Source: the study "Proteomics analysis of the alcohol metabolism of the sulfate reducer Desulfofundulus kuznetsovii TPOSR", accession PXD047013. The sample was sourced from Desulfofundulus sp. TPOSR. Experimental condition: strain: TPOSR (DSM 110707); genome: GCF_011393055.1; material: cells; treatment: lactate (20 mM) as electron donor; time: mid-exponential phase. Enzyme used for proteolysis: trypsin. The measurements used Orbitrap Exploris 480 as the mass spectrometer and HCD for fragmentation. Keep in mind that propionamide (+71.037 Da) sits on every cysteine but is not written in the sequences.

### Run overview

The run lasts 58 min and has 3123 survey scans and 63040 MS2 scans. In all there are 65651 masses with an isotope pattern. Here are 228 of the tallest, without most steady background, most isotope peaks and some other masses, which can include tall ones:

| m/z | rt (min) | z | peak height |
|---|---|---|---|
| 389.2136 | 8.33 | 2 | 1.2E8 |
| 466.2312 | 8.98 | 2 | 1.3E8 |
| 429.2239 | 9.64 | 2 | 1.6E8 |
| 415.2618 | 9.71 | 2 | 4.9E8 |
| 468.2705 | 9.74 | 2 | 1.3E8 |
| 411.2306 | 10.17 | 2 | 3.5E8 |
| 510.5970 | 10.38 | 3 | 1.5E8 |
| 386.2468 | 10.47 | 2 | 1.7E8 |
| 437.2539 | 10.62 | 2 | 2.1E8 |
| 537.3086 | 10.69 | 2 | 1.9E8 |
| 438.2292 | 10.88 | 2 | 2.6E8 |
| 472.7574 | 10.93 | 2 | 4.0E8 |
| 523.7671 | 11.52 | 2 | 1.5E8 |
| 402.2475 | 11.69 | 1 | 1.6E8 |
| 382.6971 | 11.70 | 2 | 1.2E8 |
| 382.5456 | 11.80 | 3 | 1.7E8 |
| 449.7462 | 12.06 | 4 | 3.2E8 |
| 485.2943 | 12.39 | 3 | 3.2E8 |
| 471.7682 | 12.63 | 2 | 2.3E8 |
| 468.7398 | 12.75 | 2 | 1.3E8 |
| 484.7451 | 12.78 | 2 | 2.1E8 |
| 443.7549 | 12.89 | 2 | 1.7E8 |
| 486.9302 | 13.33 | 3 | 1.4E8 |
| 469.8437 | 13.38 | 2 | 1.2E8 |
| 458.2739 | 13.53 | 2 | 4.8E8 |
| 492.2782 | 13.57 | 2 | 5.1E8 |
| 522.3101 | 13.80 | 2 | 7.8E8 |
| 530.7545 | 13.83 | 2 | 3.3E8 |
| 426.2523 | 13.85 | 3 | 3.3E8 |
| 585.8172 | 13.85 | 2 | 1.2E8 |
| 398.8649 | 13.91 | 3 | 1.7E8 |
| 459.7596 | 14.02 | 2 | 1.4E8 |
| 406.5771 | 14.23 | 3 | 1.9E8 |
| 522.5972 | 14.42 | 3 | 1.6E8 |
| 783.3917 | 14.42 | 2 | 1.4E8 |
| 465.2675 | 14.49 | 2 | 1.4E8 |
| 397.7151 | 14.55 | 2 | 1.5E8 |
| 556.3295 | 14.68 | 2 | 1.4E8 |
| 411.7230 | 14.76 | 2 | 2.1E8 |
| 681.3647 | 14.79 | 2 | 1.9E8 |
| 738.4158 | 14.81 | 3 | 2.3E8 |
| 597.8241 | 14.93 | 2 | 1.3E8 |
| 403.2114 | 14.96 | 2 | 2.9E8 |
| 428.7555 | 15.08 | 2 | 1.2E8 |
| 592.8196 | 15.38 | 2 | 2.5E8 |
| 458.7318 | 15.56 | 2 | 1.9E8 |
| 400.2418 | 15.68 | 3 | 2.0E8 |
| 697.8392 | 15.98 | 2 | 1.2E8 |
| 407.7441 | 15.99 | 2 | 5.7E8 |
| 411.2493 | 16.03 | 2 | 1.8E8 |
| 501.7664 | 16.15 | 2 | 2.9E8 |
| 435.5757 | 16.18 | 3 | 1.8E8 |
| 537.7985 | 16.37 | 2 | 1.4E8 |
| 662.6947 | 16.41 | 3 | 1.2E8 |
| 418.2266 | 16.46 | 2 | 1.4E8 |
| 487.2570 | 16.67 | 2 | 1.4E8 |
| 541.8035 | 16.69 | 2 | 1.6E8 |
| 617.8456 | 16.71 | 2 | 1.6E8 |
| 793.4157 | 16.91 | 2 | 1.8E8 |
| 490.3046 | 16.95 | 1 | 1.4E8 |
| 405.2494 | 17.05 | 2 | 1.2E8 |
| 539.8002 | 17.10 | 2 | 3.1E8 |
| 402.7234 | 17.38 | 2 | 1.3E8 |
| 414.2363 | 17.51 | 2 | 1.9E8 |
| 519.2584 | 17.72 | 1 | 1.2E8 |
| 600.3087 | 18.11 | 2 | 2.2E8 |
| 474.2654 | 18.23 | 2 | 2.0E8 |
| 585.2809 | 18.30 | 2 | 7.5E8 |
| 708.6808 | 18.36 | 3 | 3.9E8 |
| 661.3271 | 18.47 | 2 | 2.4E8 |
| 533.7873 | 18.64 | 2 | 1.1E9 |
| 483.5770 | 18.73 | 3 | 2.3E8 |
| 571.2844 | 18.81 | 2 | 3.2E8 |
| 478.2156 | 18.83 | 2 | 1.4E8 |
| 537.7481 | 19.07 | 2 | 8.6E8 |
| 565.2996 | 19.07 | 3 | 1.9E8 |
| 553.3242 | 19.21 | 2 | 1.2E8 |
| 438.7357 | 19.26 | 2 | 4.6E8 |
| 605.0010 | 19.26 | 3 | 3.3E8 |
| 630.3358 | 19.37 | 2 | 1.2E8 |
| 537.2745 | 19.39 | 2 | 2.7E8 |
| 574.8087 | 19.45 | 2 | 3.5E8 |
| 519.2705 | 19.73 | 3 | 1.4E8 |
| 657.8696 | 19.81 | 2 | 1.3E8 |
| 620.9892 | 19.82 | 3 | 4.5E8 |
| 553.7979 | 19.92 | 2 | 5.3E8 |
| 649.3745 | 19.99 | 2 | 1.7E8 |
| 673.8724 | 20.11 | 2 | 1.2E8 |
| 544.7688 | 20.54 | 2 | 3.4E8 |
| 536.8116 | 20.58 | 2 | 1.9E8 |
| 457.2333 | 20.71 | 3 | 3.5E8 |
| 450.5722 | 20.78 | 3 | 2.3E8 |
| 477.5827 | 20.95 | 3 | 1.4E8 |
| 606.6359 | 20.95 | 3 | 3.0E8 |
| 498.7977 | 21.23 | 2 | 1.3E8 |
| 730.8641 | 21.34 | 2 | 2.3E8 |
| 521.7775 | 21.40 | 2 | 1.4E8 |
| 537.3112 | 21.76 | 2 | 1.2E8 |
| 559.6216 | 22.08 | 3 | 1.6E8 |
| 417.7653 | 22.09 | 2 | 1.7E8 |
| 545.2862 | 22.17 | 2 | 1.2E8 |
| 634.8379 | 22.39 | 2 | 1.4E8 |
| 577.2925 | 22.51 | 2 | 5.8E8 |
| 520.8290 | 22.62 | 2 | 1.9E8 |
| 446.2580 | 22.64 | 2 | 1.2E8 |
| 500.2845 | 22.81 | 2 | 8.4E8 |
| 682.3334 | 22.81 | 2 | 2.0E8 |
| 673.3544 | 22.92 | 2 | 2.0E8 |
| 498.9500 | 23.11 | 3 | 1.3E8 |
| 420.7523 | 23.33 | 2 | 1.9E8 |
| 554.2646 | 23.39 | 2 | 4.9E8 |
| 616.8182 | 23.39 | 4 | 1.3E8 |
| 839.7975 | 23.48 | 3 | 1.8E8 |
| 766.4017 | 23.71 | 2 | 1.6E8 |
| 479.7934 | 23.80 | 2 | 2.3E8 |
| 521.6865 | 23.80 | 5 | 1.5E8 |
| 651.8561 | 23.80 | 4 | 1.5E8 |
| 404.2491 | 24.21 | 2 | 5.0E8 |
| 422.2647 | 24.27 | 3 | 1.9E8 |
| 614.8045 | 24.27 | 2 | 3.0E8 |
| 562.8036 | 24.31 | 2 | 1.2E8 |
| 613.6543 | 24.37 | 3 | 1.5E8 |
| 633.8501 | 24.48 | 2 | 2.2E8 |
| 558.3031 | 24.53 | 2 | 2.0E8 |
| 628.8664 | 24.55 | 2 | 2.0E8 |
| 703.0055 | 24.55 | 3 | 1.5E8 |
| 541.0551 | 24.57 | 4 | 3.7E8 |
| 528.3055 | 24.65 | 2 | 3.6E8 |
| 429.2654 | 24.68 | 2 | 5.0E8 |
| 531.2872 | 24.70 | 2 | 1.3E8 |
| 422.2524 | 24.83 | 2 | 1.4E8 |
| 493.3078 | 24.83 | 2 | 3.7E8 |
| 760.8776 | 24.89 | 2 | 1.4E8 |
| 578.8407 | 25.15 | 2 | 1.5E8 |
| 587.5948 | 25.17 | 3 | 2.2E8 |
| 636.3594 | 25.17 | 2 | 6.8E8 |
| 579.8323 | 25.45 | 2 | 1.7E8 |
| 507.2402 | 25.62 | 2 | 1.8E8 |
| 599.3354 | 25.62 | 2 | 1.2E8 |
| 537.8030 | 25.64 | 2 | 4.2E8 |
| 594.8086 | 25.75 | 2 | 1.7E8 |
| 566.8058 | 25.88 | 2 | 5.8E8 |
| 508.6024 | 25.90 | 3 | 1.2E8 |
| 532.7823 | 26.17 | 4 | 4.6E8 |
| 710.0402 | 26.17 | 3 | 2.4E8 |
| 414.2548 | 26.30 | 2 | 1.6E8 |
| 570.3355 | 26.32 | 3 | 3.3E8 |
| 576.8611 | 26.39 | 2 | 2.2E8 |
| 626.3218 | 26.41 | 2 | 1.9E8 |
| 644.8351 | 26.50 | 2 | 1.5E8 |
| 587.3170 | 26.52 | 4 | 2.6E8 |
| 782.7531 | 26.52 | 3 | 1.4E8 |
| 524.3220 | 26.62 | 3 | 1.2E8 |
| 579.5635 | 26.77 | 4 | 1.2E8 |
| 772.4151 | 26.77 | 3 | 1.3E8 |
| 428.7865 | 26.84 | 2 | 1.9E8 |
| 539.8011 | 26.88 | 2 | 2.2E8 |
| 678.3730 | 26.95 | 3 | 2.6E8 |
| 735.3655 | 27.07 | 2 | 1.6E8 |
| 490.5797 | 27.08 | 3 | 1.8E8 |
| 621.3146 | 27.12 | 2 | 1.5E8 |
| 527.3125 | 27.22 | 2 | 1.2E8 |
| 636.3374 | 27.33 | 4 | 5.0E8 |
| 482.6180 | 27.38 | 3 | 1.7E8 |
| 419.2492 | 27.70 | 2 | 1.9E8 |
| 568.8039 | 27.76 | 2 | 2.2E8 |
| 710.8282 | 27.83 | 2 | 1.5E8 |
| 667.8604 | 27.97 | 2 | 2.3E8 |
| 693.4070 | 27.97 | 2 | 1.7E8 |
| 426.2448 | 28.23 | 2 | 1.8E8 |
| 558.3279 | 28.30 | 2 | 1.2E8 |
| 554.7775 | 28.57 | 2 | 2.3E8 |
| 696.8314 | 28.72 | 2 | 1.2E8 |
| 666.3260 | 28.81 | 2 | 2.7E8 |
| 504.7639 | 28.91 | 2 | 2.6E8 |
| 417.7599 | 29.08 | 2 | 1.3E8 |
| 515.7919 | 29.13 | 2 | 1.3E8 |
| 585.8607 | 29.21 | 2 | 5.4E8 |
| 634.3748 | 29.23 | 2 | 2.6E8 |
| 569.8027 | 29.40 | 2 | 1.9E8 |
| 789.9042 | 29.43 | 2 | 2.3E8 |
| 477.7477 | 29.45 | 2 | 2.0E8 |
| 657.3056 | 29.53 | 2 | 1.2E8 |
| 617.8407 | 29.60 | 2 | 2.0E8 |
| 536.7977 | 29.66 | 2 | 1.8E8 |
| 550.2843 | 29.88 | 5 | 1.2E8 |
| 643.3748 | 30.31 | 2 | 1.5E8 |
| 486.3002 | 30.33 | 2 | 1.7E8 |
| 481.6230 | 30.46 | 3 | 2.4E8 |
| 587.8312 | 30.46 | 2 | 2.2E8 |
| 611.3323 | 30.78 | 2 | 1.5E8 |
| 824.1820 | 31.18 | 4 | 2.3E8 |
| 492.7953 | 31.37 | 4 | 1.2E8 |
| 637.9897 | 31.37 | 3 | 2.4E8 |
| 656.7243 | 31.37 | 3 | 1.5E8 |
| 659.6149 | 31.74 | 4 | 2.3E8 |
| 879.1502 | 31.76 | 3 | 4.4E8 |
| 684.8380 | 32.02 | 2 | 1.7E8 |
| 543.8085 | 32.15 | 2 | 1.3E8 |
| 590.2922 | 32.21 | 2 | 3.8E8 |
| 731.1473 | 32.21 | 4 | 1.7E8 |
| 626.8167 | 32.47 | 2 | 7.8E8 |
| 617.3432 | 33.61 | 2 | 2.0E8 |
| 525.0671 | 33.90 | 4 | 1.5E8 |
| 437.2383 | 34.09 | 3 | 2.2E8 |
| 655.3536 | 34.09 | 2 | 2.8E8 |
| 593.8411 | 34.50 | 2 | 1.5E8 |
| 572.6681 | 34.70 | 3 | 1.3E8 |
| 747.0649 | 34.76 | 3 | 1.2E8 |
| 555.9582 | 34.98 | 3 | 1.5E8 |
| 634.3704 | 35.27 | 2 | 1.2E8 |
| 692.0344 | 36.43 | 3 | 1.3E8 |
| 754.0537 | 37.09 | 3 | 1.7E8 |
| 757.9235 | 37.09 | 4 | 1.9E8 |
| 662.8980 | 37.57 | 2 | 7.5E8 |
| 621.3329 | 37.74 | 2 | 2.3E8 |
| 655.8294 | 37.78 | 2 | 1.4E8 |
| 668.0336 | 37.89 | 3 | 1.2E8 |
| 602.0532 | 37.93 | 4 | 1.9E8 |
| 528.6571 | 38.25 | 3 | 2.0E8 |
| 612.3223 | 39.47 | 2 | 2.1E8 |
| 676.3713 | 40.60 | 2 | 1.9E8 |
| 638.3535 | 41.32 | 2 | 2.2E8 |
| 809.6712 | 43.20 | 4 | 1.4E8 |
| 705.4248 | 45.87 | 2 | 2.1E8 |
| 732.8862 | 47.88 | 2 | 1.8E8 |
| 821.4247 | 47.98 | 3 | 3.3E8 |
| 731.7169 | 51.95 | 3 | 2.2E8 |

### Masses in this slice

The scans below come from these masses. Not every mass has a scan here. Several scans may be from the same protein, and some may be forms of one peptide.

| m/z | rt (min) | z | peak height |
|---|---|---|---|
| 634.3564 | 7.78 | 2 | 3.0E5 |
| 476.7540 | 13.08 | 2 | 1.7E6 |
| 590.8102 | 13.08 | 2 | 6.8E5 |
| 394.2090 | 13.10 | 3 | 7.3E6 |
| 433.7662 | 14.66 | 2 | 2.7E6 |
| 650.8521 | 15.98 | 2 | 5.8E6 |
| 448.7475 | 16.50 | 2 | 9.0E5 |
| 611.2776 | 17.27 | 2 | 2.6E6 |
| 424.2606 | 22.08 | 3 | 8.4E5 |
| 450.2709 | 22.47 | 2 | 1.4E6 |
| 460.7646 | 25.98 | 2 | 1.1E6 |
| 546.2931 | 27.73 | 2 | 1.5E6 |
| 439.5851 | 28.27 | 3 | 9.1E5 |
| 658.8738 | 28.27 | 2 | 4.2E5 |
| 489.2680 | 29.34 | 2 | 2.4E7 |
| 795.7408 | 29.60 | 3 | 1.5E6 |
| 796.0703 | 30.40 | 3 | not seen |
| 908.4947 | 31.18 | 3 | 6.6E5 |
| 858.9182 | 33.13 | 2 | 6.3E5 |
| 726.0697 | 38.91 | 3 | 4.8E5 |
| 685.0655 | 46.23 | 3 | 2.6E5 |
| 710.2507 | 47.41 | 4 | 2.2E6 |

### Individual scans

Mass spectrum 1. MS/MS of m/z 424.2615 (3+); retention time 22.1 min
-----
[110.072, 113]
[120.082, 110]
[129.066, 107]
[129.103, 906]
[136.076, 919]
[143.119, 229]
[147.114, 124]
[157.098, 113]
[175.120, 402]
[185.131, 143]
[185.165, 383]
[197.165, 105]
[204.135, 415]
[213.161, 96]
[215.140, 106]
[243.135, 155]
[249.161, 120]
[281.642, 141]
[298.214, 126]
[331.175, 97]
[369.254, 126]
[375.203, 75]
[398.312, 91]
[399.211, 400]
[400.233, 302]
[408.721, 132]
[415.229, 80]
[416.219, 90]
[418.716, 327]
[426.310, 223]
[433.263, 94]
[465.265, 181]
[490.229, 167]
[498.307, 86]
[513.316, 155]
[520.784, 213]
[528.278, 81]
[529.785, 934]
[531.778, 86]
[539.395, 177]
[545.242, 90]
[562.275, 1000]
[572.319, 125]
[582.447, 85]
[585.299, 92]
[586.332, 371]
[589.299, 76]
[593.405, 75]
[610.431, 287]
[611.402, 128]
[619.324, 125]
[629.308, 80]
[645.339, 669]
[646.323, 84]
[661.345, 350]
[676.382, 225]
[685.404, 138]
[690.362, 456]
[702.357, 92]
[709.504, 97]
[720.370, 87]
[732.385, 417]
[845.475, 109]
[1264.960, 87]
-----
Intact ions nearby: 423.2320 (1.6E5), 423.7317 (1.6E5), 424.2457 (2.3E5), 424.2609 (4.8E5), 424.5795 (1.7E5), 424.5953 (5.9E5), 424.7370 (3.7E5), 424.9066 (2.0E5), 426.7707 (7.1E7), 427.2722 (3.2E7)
Fragment annotation: {"y1": 175.120, "y3": 399.211, "y4": 562.275, "y4^2": 281.642, "y5": 661.345, "y5^2": 331.175, "y6": 732.385, "y7": 845.475, "b4": 426.310, "b5": 539.395, "b6": 610.431, "b7": 709.504, "b6-NH3": 593.405, "a4": 398.312, "int IAL": 298.214, "int ALIA": 369.254, "imm(H)": 110.072, "imm(Y)": 136.076}
Match: KIALIAVYSHR
Conf.: 99%
Protein: Flagellar biosynthesis protein FlhF (SAMN02745219_01568, A0A1M6FVQ5, Desulfofundulus thermosubterraneus)

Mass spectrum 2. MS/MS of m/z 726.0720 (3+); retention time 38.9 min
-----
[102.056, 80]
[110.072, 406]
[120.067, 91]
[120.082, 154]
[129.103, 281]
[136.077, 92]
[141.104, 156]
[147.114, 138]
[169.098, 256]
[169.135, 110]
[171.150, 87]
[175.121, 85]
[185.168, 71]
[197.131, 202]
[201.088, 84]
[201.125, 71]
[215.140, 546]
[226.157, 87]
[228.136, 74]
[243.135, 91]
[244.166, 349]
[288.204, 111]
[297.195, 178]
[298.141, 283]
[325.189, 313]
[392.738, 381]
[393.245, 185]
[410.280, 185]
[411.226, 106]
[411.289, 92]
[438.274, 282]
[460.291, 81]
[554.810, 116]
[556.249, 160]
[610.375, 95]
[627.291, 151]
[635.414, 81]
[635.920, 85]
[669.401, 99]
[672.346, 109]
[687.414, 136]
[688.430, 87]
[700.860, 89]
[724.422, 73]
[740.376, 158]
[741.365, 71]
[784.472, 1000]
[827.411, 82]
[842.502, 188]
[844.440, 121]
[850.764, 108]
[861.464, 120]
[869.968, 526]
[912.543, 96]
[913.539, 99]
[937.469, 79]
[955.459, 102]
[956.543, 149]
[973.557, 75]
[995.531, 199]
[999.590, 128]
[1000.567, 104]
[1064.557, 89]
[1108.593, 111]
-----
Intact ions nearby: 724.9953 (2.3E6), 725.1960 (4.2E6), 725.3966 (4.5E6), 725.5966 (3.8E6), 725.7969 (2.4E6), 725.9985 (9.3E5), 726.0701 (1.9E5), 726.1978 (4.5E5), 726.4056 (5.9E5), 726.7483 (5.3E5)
Fragment annotation: {"y1": 175.121, "y2": 288.204, "y4": 460.291, "y7": 687.414, "y8": 784.472, "y8^2": 392.738, "y9": 912.543, "y17^2": 869.968, "b4": 325.189, "b5": 438.274, "b11": 1064.557, "y7-H2O": 669.401, "y17-NH3^2": 861.464, "a4": 297.195, "a5": 410.280, "int GGI": 228.136, "int PPTME": 556.249, "imm(E)": 102.056, "y9 isotope": 913.539}
Match: AGPVIPPTMEALSQPGGIATLR
Conf.: 90%
Protein: Putative MFS transporter, AGZA family, xanthine/uracil permease (SAMN02745219_02438, A0A1M6IW57, Desulfofundulus thermosubterraneus)

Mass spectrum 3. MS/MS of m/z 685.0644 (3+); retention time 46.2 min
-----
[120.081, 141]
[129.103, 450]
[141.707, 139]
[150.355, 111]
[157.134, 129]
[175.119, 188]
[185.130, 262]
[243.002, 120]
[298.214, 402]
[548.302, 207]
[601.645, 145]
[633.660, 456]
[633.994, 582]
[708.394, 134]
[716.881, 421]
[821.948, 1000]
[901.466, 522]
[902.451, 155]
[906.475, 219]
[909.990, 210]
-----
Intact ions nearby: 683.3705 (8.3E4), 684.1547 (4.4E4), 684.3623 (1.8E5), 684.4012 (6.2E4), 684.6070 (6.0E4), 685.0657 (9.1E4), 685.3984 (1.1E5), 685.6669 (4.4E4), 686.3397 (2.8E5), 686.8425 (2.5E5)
Fragment annotation: {"y1": 175.119, "y8": 906.475, "y14^2": 716.881, "y16^2": 821.948, "b2": 185.130, "b3": 298.214, "a2": 157.134}
Match: LALIPLGGLGEIGKNMMAVR
Conf.: 90%
Protein: Ribonuclease J (rnj, A0A1M6B740, Desulfofundulus thermosubterraneus)

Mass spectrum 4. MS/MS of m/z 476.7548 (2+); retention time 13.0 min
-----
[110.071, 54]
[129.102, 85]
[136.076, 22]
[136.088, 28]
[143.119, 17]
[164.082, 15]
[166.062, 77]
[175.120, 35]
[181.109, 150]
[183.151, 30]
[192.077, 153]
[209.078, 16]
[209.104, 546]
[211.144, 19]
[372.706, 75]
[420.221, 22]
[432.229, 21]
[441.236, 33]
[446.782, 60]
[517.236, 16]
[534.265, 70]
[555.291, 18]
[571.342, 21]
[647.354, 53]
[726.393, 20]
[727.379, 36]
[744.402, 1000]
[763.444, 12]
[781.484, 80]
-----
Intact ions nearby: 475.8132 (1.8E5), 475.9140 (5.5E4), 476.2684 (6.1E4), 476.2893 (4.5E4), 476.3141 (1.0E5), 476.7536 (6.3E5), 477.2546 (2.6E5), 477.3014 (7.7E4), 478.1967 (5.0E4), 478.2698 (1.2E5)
Fragment annotation: {"y1": 175.120, "y4": 420.221, "y5": 534.265, "y6": 647.354, "y7": 744.402, "y7^2": 372.706, "y8^2": 441.236, "b2": 209.104, "y5-NH3": 517.236, "y7-H2O": 726.393, "y7-NH3": 727.379, "y8-H2O^2": 432.229, "a2": 181.109, "int PI-CO": 183.151, "int PI": 211.144, "imm(H)": 110.071}
Match: AHPINSSAR
Conf.: 99%
Protein: Putative septation protein SpoVG (spoVG, A0A1M6CUM7, Desulfofundulus thermosubterraneus)

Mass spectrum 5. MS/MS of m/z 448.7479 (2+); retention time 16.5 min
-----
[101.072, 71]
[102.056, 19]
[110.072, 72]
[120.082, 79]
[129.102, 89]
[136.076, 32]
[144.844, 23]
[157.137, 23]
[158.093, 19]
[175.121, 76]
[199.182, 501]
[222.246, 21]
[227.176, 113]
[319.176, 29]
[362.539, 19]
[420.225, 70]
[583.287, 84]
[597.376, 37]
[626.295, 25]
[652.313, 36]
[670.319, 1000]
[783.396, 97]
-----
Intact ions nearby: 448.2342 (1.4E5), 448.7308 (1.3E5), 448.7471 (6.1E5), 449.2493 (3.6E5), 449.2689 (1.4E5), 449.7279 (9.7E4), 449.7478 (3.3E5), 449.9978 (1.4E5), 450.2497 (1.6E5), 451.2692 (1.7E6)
Fragment annotation: {"y1": 175.121, "y3": 319.176, "y4": 420.225, "y5": 583.287, "y6": 670.319, "y7": 783.396, "b2": 227.176, "y1-NH3": 158.093, "y6-H2O": 652.313, "a2": 199.182, "imm(Y)": 136.076}
Match: LISYTGSR
Conf.: 99%
Protein: DNA polymerase III subunit delta (SAMN02745219_00094, A0A1M6AC07, Desulfofundulus thermosubterraneus)

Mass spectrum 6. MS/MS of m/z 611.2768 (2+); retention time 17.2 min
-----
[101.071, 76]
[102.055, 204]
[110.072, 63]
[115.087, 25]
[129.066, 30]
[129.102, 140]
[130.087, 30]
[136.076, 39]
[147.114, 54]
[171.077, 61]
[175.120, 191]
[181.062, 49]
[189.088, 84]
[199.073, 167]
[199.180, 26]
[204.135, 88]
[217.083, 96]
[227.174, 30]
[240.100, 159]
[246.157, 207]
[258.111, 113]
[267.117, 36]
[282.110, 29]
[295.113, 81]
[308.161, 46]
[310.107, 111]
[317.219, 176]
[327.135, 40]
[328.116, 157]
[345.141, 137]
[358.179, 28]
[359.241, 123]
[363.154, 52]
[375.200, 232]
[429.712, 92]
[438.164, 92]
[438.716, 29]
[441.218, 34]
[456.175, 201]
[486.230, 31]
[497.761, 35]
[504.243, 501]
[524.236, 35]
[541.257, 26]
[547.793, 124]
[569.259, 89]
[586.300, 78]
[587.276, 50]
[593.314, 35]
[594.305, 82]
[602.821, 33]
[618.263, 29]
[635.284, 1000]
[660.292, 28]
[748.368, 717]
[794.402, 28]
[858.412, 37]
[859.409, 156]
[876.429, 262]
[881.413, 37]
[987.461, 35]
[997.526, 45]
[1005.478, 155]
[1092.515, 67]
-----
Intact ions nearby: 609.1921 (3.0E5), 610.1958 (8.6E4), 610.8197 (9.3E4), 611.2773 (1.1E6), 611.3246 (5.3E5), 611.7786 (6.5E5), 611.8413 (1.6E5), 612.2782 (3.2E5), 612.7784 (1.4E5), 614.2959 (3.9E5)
Fragment annotation: {"y1": 175.120, "y2": 246.157, "y3": 375.200, "y4": 504.243, "y5": 635.284, "y6": 748.368, "y7": 876.429, "y7^2": 438.716, "y8": 1005.478, "y9": 1092.515, "b2": 217.083, "b5": 587.276, "y4-H2O": 486.230, "y5-NH3": 618.263, "y7-H2O": 858.412, "y7-NH3": 859.409, "y7-H2O^2": 429.712, "y8-H2O": 987.461, "b2-H2O": 199.073, "b3-H2O": 328.116, "b4-H2O": 456.175, "b5-H2O": 569.259, "a1": 102.055, "a2": 189.088, "int EQ-H2O": 240.100, "int EQ": 258.111, "int SEQ": 345.141, "imm(Q)": 101.071}
Match: ESEQLMEEAR
Conf.: 99%
Protein: Ribonuclease J (rnj, A0A1M6B740, Desulfofundulus thermosubterraneus)

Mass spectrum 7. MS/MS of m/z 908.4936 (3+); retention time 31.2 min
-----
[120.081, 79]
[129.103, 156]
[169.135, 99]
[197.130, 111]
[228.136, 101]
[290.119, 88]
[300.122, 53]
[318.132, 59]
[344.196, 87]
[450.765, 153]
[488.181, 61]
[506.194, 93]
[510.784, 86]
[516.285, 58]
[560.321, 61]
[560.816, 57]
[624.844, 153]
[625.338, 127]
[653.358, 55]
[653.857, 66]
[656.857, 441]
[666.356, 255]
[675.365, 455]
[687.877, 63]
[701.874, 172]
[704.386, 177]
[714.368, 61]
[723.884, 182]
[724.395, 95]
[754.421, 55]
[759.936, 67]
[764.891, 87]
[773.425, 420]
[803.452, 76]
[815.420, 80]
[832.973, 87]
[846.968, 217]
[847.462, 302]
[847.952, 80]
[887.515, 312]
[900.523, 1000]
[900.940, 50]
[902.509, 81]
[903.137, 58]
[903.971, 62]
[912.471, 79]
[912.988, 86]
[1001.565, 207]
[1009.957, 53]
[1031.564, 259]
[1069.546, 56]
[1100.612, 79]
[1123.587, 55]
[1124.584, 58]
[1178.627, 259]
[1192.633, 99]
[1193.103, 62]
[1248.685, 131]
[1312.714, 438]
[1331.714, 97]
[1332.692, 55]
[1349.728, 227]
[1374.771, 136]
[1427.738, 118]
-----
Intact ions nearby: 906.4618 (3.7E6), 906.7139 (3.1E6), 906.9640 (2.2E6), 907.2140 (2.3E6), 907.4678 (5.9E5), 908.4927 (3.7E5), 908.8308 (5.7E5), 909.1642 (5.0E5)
Fragment annotation: {"y7": 704.386, "y8": 803.452, "y9": 900.523, "y9^2": 450.765, "y10": 1031.564, "y10^2": 516.285, "y11": 1178.627, "y13": 1374.771, "y13^2": 687.877, "y21^2": 1123.587, "b3": 228.136, "b10^2": 510.784, "b11^2": 560.321, "b12": 1248.685, "b12^2": 624.844, "b13": 1349.728, "b13^2": 675.365, "b14^2": 723.884, "b15^2": 773.425, "b16^2": 846.968, "b17^2": 912.471, "y1-H2O": 129.103, "y7-NH3^2": 344.196, "b9-H2O": 887.515, "b13-H2O": 1331.714, "b13-NH3": 1332.692, "b13-H2O^2": 666.356, "b17-NH3^2": 903.971, "prec-H2O^3": 902.509, "int PV-CO": 169.135, "int PV": 197.130, "imm(F)": 120.081, "b16^2 isotope": 847.462}
Match: AGVLHTLRGDVETPVFMPVGTQATVK
Conf.: 90%
Protein: Queuine tRNA-ribosyltransferase (tgt, A0A1M6H7G1, Desulfofundulus thermosubterraneus)

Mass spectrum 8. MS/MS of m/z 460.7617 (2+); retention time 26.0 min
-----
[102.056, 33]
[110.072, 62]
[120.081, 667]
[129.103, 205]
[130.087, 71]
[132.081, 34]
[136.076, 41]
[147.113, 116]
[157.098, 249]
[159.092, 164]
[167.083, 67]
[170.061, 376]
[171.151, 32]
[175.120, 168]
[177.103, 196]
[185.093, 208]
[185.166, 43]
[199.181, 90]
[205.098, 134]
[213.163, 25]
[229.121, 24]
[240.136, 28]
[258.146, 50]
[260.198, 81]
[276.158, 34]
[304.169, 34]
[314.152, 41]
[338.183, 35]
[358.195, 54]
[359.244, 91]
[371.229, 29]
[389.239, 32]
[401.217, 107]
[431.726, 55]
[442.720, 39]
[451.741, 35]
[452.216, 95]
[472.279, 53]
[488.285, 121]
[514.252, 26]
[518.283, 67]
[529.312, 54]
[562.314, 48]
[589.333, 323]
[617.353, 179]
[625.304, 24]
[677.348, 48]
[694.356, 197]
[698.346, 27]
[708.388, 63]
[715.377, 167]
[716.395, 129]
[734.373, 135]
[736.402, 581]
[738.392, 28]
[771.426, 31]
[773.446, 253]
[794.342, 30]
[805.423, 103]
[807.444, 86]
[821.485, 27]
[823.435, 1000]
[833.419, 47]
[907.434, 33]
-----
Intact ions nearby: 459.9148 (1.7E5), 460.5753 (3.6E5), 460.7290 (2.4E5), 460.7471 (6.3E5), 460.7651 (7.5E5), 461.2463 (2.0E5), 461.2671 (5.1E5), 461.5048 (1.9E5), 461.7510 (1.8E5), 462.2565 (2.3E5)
Fragment annotation: {"y1": 147.113, "y2": 260.198, "y3": 389.239, "y4": 518.283, "y5": 617.353, "y7": 773.446, "b2": 205.098, "b3": 304.169, "y1-H2O": 129.103, "y1-NH3": 130.087, "y3-H2O": 371.229, "a2": 177.103, "imm(E)": 102.056, "imm(F)": 120.081}
Match: FGVVEELK
Conf.: 99%
Protein: Flagellar biosynthesis protein FlhF (SAMN02745219_01568, A0A1M6FVQ5, Desulfofundulus thermosubterraneus)

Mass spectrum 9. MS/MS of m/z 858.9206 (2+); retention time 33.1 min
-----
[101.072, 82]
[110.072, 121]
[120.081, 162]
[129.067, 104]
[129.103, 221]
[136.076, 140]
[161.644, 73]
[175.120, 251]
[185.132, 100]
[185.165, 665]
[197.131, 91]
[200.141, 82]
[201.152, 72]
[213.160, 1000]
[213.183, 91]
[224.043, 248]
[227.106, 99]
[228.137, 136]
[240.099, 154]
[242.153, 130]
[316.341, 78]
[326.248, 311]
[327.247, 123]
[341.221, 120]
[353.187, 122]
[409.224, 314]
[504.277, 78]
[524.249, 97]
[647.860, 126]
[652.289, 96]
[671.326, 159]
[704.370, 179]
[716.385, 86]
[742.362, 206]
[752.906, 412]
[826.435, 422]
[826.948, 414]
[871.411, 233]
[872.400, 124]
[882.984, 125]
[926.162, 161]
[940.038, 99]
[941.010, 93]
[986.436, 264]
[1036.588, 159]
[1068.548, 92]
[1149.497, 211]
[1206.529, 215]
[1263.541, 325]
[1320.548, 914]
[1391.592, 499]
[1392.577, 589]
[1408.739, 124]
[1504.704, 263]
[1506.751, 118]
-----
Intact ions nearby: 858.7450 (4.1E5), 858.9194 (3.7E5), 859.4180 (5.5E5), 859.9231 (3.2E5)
Fragment annotation: {"y1": 175.120, "y3": 409.224, "y4": 524.249, "y5": 671.326, "y6": 742.362, "y7": 871.411, "y8": 986.436, "y9": 1149.497, "y10": 1206.529, "y11": 1263.541, "y12": 1320.548, "y13": 1391.592, "y14": 1504.704, "b2": 213.160, "b3": 326.248, "a2": 185.165, "int AG-CO": 101.072, "int AG": 129.067, "int LA": 185.132, "int LAG": 242.153, "imm(F)": 120.081, "imm(Y)": 136.076}
Match: VILAGGGYDEAFDYAR
Conf.: 99%
Protein: L-threonine dehydratase catabolic TdcB (SAMN02745219_00760, A0A1M6CUN2, Desulfofundulus thermosubterraneus)

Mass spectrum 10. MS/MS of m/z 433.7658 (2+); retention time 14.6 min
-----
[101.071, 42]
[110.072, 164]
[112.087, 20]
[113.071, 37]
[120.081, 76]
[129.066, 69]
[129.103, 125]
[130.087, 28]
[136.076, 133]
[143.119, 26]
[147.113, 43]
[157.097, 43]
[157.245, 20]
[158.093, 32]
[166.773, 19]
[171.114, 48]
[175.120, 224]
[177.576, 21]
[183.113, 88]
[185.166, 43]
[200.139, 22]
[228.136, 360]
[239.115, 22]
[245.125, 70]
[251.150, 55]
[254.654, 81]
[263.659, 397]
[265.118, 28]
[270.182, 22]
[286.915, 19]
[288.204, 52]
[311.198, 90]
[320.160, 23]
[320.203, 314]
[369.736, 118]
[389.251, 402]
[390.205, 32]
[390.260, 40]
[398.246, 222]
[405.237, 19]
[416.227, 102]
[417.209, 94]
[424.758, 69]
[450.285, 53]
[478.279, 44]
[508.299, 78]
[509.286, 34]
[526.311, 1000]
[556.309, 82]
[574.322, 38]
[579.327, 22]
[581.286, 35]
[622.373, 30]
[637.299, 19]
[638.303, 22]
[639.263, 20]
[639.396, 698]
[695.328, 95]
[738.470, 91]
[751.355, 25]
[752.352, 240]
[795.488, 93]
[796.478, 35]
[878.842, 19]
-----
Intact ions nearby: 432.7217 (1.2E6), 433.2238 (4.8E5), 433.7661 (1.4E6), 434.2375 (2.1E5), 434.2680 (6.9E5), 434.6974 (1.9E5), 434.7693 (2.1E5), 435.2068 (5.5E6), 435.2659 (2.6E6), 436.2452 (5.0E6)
Fragment annotation: {"y1": 175.120, "y2": 288.204, "y3": 389.251, "y4": 526.311, "y4^2": 263.659, "y5": 639.396, "y5^2": 320.203, "y6": 738.470, "y6^2": 369.736, "y7": 795.488, "y7^2": 398.246, "b2": 129.066, "b3": 228.136, "b5": 478.279, "b6": 579.327, "y1-NH3": 158.093, "y4-H2O": 508.299, "y4-NH3": 509.286, "y4-H2O^2": 254.654, "y5-NH3": 622.373, "y5-H2O^2": 311.198, "a2": 101.071, "a3": 200.139, "a5": 450.285, "prec-H2O^2": 424.758, "int GV-CO": 129.103, "int GV": 157.097, "int HT": 239.115, "int LH": 251.150, "int GVL": 270.182, "imm(H)": 110.072, "imm(R-NH3)": 112.087}
Match: AGVLHTLR
Conf.: 99%
Protein: Queuine tRNA-ribosyltransferase (tgt, A0A1M6H7G1, Desulfofundulus thermosubterraneus)

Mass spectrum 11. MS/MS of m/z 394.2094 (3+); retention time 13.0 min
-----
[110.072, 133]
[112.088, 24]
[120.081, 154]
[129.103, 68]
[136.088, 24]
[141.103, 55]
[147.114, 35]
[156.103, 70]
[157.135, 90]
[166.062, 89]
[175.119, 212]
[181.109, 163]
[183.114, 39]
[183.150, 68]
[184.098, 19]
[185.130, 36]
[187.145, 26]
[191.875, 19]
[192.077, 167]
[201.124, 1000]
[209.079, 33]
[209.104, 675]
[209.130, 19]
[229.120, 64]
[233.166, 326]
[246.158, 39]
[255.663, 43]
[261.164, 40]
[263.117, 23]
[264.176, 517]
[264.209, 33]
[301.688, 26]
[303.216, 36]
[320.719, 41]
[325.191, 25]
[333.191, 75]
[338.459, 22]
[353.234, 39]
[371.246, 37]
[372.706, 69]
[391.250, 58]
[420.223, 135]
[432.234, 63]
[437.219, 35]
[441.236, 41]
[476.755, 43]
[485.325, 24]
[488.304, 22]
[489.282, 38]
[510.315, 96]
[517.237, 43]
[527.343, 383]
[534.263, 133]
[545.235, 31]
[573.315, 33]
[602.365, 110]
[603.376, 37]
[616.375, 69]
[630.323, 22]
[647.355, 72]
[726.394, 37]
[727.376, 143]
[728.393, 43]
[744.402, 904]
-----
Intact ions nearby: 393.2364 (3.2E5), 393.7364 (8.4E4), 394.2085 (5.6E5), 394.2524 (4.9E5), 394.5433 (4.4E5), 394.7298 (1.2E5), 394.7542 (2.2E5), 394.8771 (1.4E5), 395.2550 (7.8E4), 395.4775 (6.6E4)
Relative to scan 4, the neutral mass is about 228.11 Da heavier. The two peak together, so the shorter may have broken off the longer in the ion source. Shared peaks include that scan's y1, y4, y7, y7^2 and y8^2. Shifted by that mass: that scan's b2 to 437.219 (b4 here).
Fragment annotation: {"y1": 175.119, "y2": 246.158, "y3": 333.191, "y4": 420.223, "y7": 744.402, "y7^2": 372.706, "y8^2": 441.236, "y9^2": 476.755, "b2": 229.120, "b4": 437.219, "b6": 647.355, "y5-NH3": 517.237, "y6-NH3": 630.323, "y7-H2O": 726.394, "y7-NH3": 727.376, "y8-H2O^2": 432.234, "a2": 201.124, "int IA-CO": 157.135, "int AH-CO": 181.109, "int IA": 185.130, "int AH": 209.104, "int PIN": 325.191, "imm(H)": 110.072, "imm(R-NH3)": 112.088}
Match: DIAHPINSSAR
Conf.: 99%
Protein: Putative septation protein SpoVG (spoVG, A0A1M6CUM7, Desulfofundulus thermosubterraneus)

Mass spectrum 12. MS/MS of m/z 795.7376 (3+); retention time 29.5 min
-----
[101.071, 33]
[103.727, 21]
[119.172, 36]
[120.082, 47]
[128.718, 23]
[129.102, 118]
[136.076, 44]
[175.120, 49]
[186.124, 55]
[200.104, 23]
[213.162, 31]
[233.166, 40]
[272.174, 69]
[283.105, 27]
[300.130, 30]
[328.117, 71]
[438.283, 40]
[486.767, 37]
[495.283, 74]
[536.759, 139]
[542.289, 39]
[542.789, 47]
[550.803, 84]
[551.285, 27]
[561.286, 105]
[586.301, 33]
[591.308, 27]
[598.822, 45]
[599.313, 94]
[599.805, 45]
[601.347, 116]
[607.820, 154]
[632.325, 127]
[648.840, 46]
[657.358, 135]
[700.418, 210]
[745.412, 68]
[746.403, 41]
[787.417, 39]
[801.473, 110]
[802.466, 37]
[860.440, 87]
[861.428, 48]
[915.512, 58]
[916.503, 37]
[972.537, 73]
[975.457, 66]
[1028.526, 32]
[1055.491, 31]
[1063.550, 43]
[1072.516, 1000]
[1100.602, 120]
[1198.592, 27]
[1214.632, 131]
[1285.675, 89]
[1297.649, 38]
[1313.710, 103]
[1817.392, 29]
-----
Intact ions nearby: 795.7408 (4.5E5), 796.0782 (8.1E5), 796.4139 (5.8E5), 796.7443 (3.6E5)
Fragment annotation: {"y1": 175.120, "y2": 272.174, "y5": 561.286, "y6": 632.325, "y7": 745.412, "y8": 860.440, "y9": 975.457, "y10": 1072.516, "y10^2": 536.759, "y11^2": 586.301, "b4": 438.283, "b5": 601.347, "b6": 700.418, "b7": 801.473, "b8": 915.512, "b9": 972.537, "b9^2": 486.767, "b10": 1100.602, "b10^2": 550.803, "b11": 1214.632, "b11^2": 607.820, "b12": 1313.710, "b12^2": 657.358, "y10-NH3": 1055.491, "b10-NH3^2": 542.289, "b11-H2O^2": 598.822, "b11-NH3^2": 599.313, "b12-NH3^2": 648.840, "int NGQ": 300.130, "int PDD": 328.117, "imm(Q)": 101.071, "imm(Y)": 136.076, "b10-NH3^2 isotope": 542.789}
Match: RPLAYVTNGQNVPDDIAGMTPR
Conf.: 90%
Protein: Flagellar biosynthesis protein FlhF (SAMN02745219_01568, A0A1M6FVQ5, Desulfofundulus thermosubterraneus)

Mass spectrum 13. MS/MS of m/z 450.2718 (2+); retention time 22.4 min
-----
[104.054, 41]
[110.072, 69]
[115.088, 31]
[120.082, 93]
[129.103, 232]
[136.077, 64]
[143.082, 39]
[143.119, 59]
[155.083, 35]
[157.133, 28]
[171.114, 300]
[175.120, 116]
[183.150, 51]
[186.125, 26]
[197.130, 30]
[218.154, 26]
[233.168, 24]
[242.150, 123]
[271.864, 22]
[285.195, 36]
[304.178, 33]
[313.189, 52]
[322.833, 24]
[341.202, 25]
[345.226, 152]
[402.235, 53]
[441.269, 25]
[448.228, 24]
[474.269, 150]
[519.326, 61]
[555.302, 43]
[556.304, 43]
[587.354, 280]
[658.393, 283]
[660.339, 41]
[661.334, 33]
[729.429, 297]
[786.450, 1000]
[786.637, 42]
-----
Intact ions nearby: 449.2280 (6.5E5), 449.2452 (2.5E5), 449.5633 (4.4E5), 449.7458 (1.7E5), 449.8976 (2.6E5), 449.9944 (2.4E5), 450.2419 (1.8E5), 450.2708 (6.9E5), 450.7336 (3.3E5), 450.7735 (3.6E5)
Fragment annotation: {"y1": 175.120, "y3": 345.226, "y4": 474.269, "y5": 587.354, "y6": 658.393, "y7": 729.429, "y8": 786.450, "b2": 171.114, "b3": 242.150, "b4": 313.189, "a2": 143.119, "a4": 285.195, "prec-H2O^2": 441.269, "int AA-CO": 115.088, "int AA": 143.082}
Match: IGAALEGIR
Conf.: 99%
Protein: DNA polymerase III subunit delta (SAMN02745219_00094, A0A1M6AC07, Desulfofundulus thermosubterraneus)

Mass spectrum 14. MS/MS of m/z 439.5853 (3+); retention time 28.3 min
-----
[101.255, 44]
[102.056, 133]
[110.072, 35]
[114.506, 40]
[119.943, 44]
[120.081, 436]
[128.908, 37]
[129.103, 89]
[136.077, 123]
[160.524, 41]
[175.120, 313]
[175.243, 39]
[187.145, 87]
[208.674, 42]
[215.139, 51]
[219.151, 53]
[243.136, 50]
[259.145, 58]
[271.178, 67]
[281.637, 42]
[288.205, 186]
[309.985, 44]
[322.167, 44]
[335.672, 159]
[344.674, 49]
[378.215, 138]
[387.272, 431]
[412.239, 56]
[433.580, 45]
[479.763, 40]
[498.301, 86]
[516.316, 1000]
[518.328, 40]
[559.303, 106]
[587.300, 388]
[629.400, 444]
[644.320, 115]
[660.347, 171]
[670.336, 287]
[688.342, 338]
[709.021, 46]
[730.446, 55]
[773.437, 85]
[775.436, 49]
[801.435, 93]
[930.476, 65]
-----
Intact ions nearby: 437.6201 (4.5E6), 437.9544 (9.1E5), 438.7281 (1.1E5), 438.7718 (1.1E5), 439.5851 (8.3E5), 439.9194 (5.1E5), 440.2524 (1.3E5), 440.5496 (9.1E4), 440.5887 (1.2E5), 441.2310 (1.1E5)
Fragment annotation: {"y1": 175.120, "y2": 288.205, "y3": 387.272, "y4": 516.316, "y5": 629.400, "y6": 730.446, "b5": 587.300, "b6": 688.342, "b6^2": 344.674, "b7": 801.435, "b8": 930.476, "y2-NH3": 271.178, "y4-H2O": 498.301, "b6-H2O": 670.336, "b6-H2O^2": 335.672, "a5": 559.303, "a6": 660.347, "a7": 773.437, "prec-H2O^3": 433.580, "int TL-CO": 187.145, "int TL": 215.139, "int LE": 243.136, "imm(E)": 102.056, "imm(F)": 120.081}
Match: RPGEFTLEVIR
Conf.: 99%
Protein: L-threonine dehydratase catabolic TdcB (SAMN02745219_00760, A0A1M6CUN2, Desulfofundulus thermosubterraneus)

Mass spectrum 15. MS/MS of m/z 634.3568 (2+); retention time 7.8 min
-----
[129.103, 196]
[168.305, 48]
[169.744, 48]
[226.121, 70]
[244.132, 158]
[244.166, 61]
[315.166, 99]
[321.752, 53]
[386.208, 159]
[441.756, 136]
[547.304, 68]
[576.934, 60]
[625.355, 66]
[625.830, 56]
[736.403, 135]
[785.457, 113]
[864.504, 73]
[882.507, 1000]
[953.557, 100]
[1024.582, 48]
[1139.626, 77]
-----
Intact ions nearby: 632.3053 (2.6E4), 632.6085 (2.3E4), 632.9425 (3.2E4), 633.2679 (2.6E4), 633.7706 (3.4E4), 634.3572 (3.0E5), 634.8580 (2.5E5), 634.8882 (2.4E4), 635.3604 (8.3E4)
Fragment annotation: {"y7": 1024.582, "y8": 1139.626, "b2": 244.132, "b8^2": 547.304, "b2-H2O": 226.121, "prec-H2O^2": 625.355, "prec-NH3^2": 625.830}
Match: KDFQRVYRR
Conf.: 80%
Protein: Ribonuclease P protein component (rnpA, A0A1M6D1P8, Desulfofundulus thermosubterraneus), if the peptide is right

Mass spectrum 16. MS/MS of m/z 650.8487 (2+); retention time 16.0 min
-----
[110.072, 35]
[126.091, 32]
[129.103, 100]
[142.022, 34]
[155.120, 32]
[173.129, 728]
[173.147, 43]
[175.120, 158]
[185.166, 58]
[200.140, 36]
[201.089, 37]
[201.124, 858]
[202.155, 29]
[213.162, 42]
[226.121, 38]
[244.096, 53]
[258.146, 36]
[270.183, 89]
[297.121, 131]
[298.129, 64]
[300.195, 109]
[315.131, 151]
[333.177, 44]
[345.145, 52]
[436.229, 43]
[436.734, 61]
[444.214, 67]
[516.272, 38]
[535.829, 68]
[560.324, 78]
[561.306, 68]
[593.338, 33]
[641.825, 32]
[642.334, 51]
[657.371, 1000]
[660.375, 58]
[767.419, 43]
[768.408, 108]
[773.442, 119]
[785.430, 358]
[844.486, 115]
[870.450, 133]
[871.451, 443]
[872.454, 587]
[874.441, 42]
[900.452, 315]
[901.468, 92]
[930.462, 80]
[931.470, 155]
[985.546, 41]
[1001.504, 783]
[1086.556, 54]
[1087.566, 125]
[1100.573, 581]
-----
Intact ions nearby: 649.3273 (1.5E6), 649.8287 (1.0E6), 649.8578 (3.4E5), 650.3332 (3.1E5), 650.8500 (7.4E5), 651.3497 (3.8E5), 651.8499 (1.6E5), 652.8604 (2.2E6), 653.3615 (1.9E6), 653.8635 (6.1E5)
Fragment annotation: {"y1": 175.120, "y5": 560.324, "y6": 657.371, "y7": 785.430, "y8": 900.452, "y9": 1001.504, "y10": 1100.573, "b2": 201.124, "b3": 300.195, "b5": 516.272, "y7-H2O": 767.419, "y7-NH3": 768.408, "a2": 173.129, "prec-NH3^2": 642.334, "int QP": 226.121, "int DQ": 244.096, "int GSL": 258.146, "int TDQ": 345.145, "int VTDQ": 444.214}
Match: TVVTDQPGSLQR
Conf.: 99%
Protein: L-threonine dehydratase catabolic TdcB (SAMN02745219_00760, A0A1M6CUN2, Desulfofundulus thermosubterraneus)

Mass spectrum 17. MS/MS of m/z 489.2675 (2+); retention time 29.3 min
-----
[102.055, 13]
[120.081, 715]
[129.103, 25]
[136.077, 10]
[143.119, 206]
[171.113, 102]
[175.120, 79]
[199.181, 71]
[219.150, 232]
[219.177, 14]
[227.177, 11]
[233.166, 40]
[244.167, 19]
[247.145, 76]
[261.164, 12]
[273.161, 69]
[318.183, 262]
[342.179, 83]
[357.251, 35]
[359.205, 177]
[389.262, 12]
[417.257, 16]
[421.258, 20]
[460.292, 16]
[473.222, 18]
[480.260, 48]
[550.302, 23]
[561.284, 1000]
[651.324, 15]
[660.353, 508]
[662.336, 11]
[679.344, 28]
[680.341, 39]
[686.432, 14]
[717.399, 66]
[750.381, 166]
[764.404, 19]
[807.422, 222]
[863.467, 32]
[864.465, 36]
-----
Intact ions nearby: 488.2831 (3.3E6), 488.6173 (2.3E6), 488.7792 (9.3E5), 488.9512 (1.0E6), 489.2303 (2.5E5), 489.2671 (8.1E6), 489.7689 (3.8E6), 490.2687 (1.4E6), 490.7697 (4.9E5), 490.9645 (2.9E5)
Fragment annotation: {"y1": 175.120, "y3": 359.205, "y5": 561.284, "y6": 660.353, "y7": 807.422, "b2": 171.113, "b3": 318.183, "y3-NH3": 342.179, "y4-NH3": 473.222, "a2": 143.119, "prec-H2O^2": 480.260, "int FV-CO": 219.150, "int FV": 247.145, "imm(F)": 120.081}
Match: GLFVAMPSR
Conf.: 99%
Protein: Putative septation protein SpoVG (spoVG, A0A1M6CUM7, Desulfofundulus thermosubterraneus)

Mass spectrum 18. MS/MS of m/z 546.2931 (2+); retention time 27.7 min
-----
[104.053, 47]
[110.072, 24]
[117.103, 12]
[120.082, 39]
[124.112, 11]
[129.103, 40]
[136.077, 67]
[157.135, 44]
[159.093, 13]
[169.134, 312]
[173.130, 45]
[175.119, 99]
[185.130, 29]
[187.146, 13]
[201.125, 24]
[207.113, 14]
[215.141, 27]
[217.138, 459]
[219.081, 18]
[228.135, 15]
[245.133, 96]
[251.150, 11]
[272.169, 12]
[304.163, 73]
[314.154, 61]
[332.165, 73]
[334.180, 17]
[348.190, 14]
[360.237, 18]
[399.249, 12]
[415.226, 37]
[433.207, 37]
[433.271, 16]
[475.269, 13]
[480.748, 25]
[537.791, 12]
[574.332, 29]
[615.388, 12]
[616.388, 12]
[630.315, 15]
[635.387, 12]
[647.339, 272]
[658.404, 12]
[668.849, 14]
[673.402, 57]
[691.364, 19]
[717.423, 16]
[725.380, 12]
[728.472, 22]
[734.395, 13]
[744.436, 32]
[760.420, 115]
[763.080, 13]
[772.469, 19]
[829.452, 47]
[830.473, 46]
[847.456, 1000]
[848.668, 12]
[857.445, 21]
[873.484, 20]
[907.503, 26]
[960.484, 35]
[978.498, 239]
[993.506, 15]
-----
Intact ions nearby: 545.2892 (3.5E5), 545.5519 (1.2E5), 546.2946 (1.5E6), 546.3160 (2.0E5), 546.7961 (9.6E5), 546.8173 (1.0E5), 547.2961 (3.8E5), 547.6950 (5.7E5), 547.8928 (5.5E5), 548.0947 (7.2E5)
Fragment annotation: {"y1": 175.119, "y2": 304.163, "y3": 433.207, "y5": 647.339, "y6": 760.420, "y7": 847.456, "y8": 978.498, "b2": 245.133, "b3": 332.165, "y5-NH3": 630.315, "y7-H2O": 829.452, "y7-H2O^2": 415.226, "y8-H2O": 960.484, "y8-H2O^2": 480.748, "b3-H2O": 314.154, "a2": 217.138, "int SL-CO": 173.130, "int LT-CO": 187.146, "int SL": 201.125, "int LT": 215.141, "int MS": 219.081, "imm(M)": 104.053}
Match: IMSLTLEER
Conf.: 99%
Protein: L-threonine dehydratase catabolic TdcB (SAMN02745219_00760, A0A1M6CUN2, Desulfofundulus thermosubterraneus)

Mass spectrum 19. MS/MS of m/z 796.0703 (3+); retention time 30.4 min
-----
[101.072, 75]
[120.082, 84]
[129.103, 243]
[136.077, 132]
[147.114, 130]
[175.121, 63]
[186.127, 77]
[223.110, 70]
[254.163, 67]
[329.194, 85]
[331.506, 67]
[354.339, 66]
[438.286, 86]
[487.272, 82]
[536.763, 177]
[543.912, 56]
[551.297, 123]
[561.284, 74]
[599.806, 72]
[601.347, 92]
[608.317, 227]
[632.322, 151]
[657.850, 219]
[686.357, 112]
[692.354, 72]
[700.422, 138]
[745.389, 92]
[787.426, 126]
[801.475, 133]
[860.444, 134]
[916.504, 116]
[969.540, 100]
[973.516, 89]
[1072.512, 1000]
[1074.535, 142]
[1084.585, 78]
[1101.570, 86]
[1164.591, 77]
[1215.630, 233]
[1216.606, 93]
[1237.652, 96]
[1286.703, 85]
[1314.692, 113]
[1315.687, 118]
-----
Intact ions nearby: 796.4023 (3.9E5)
Relative to scan 12, this peptide measures about 1.00 Da heavier. Recurring here: scan 12's b6, b7, y1, y5, y6, y8, y10 and y10^2. Moved by the same mass, divided by the ion's charge: scan 12's b8 to 916.504, b9 to 973.516, b9^2 to 487.272, b10^2 to 551.297, b11 to 1215.630.
Fragment annotation: {"y1": 175.121, "y5": 561.284, "y6": 632.322, "y8": 860.444, "y10": 1072.512, "y10^2": 536.763, "b2": 254.163, "b4": 438.286, "b5": 601.347, "b6": 700.422, "b7": 801.475, "b8": 916.504, "b9": 973.516, "b9^2": 487.272, "b10": 1101.570, "b10^2": 551.297, "b11": 1215.630, "b11^2": 608.317, "b12": 1314.692, "b12^2": 657.850, "b11-NH3^2": 599.806, "a12": 1286.703, "imm(Q)": 101.072, "imm(Y)": 136.077, "b12 isotope": 1315.687}
Match: RPLAYVTN[Deamidated]GQNVPDDIAGMTPR
Conf.: 98%
Protein: Flagellar biosynthesis protein FlhF (SAMN02745219_01568, A0A1M6FVQ5, Desulfofundulus thermosubterraneus)

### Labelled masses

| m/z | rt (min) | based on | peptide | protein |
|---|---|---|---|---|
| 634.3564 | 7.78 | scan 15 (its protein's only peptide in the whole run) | KDFQRVYRR (uncertain) | rnpA, if the peptide is right (rests on one peptide) |
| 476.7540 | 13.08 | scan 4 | AHPINSSAR | spoVG |
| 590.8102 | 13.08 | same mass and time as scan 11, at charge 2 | DIAHPINSSAR | spoVG |
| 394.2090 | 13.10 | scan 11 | DIAHPINSSAR | spoVG |
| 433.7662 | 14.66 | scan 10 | AGVLHTLR | tgt |
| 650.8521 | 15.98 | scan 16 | TVVTDQPGSLQR | L-threonine dehydratase catabolic TdcB (A0A1M6CUN2) |
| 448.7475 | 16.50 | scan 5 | LISYTGSR | DNA polymerase III subunit delta (A0A1M6AC07) |
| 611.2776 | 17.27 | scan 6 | ESEQLMEEAR | rnj |
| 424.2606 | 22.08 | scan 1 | KIALIAVYSHR | Flagellar biosynthesis protein FlhF (A0A1M6FVQ5) |
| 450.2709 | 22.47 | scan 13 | IGAALEGIR | DNA polymerase III subunit delta (A0A1M6AC07) |
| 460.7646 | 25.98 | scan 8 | FGVVEELK | Flagellar biosynthesis protein FlhF (A0A1M6FVQ5) |
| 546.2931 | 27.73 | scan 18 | IMSLTLEER | L-threonine dehydratase catabolic TdcB (A0A1M6CUN2) |
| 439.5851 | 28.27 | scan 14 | RPGEFTLEVIR | L-threonine dehydratase catabolic TdcB (A0A1M6CUN2) |
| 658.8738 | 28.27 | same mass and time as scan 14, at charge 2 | RPGEFTLEVIR | L-threonine dehydratase catabolic TdcB (A0A1M6CUN2) |
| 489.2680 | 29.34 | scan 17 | GLFVAMPSR | spoVG |
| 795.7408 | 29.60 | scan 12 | RPLAYVTNGQNVPDDIAGMTPR | Flagellar biosynthesis protein FlhF (A0A1M6FVQ5) |
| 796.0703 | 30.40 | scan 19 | RPLAYVTN[Deamidated]GQNVPDDIAGMTPR | Flagellar biosynthesis protein FlhF (A0A1M6FVQ5) |
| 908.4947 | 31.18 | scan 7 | AGVLHTLRGDVETPVFMPVGTQATVK | tgt |
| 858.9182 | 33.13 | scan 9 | VILAGGGYDEAFDYAR | L-threonine dehydratase catabolic TdcB (A0A1M6CUN2) |
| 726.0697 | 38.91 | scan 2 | AGPVIPPTMEALSQPGGIATLR | Putative MFS transporter, AGZA family, xanthine/uracil permease (A0A1M6IW57) |
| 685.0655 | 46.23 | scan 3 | LALIPLGGLGEIGKNMMAVR | rnj |
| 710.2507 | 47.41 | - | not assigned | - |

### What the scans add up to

- Scans 1, 8, 12 and 19: 3 peptides of Flagellar biosynthesis protein FlhF (SAMN02745219_01568, A0A1M6FVQ5, Desulfofundulus thermosubterraneus). These scans cover residues 255-273 and 387-408 of its 428 residues.
- Scans 3 and 6: 2 peptides of Ribonuclease J (rnj, A0A1M6B740, Desulfofundulus thermosubterraneus). These scans cover residues 7-26 and 495-504 of its 554 residues.
- Scans 4, 11 and 17: 3 peptides of Putative septation protein SpoVG (spoVG, A0A1M6CUM7, Desulfofundulus thermosubterraneus). These scans cover residues 42-50 and 59-69 of its 84 residues.
- Scans 5 and 13: 2 peptides of DNA polymerase III subunit delta (SAMN02745219_00094, A0A1M6AC07, Desulfofundulus thermosubterraneus). These scans cover residues 200-207 and 239-247 of its 350 residues.
- Scans 7 and 10: 2 peptides of Queuine tRNA-ribosyltransferase (tgt, A0A1M6H7G1, Desulfofundulus thermosubterraneus). These scans cover residues 18-43 of its 370 residues.
- Scans 9, 14, 16 and 18: 4 peptides of L-threonine dehydratase catabolic TdcB (SAMN02745219_00760, A0A1M6CUN2, Desulfofundulus thermosubterraneus). These scans cover residues 62-70, 120-135, 238-248 and 333-344 of its 404 residues.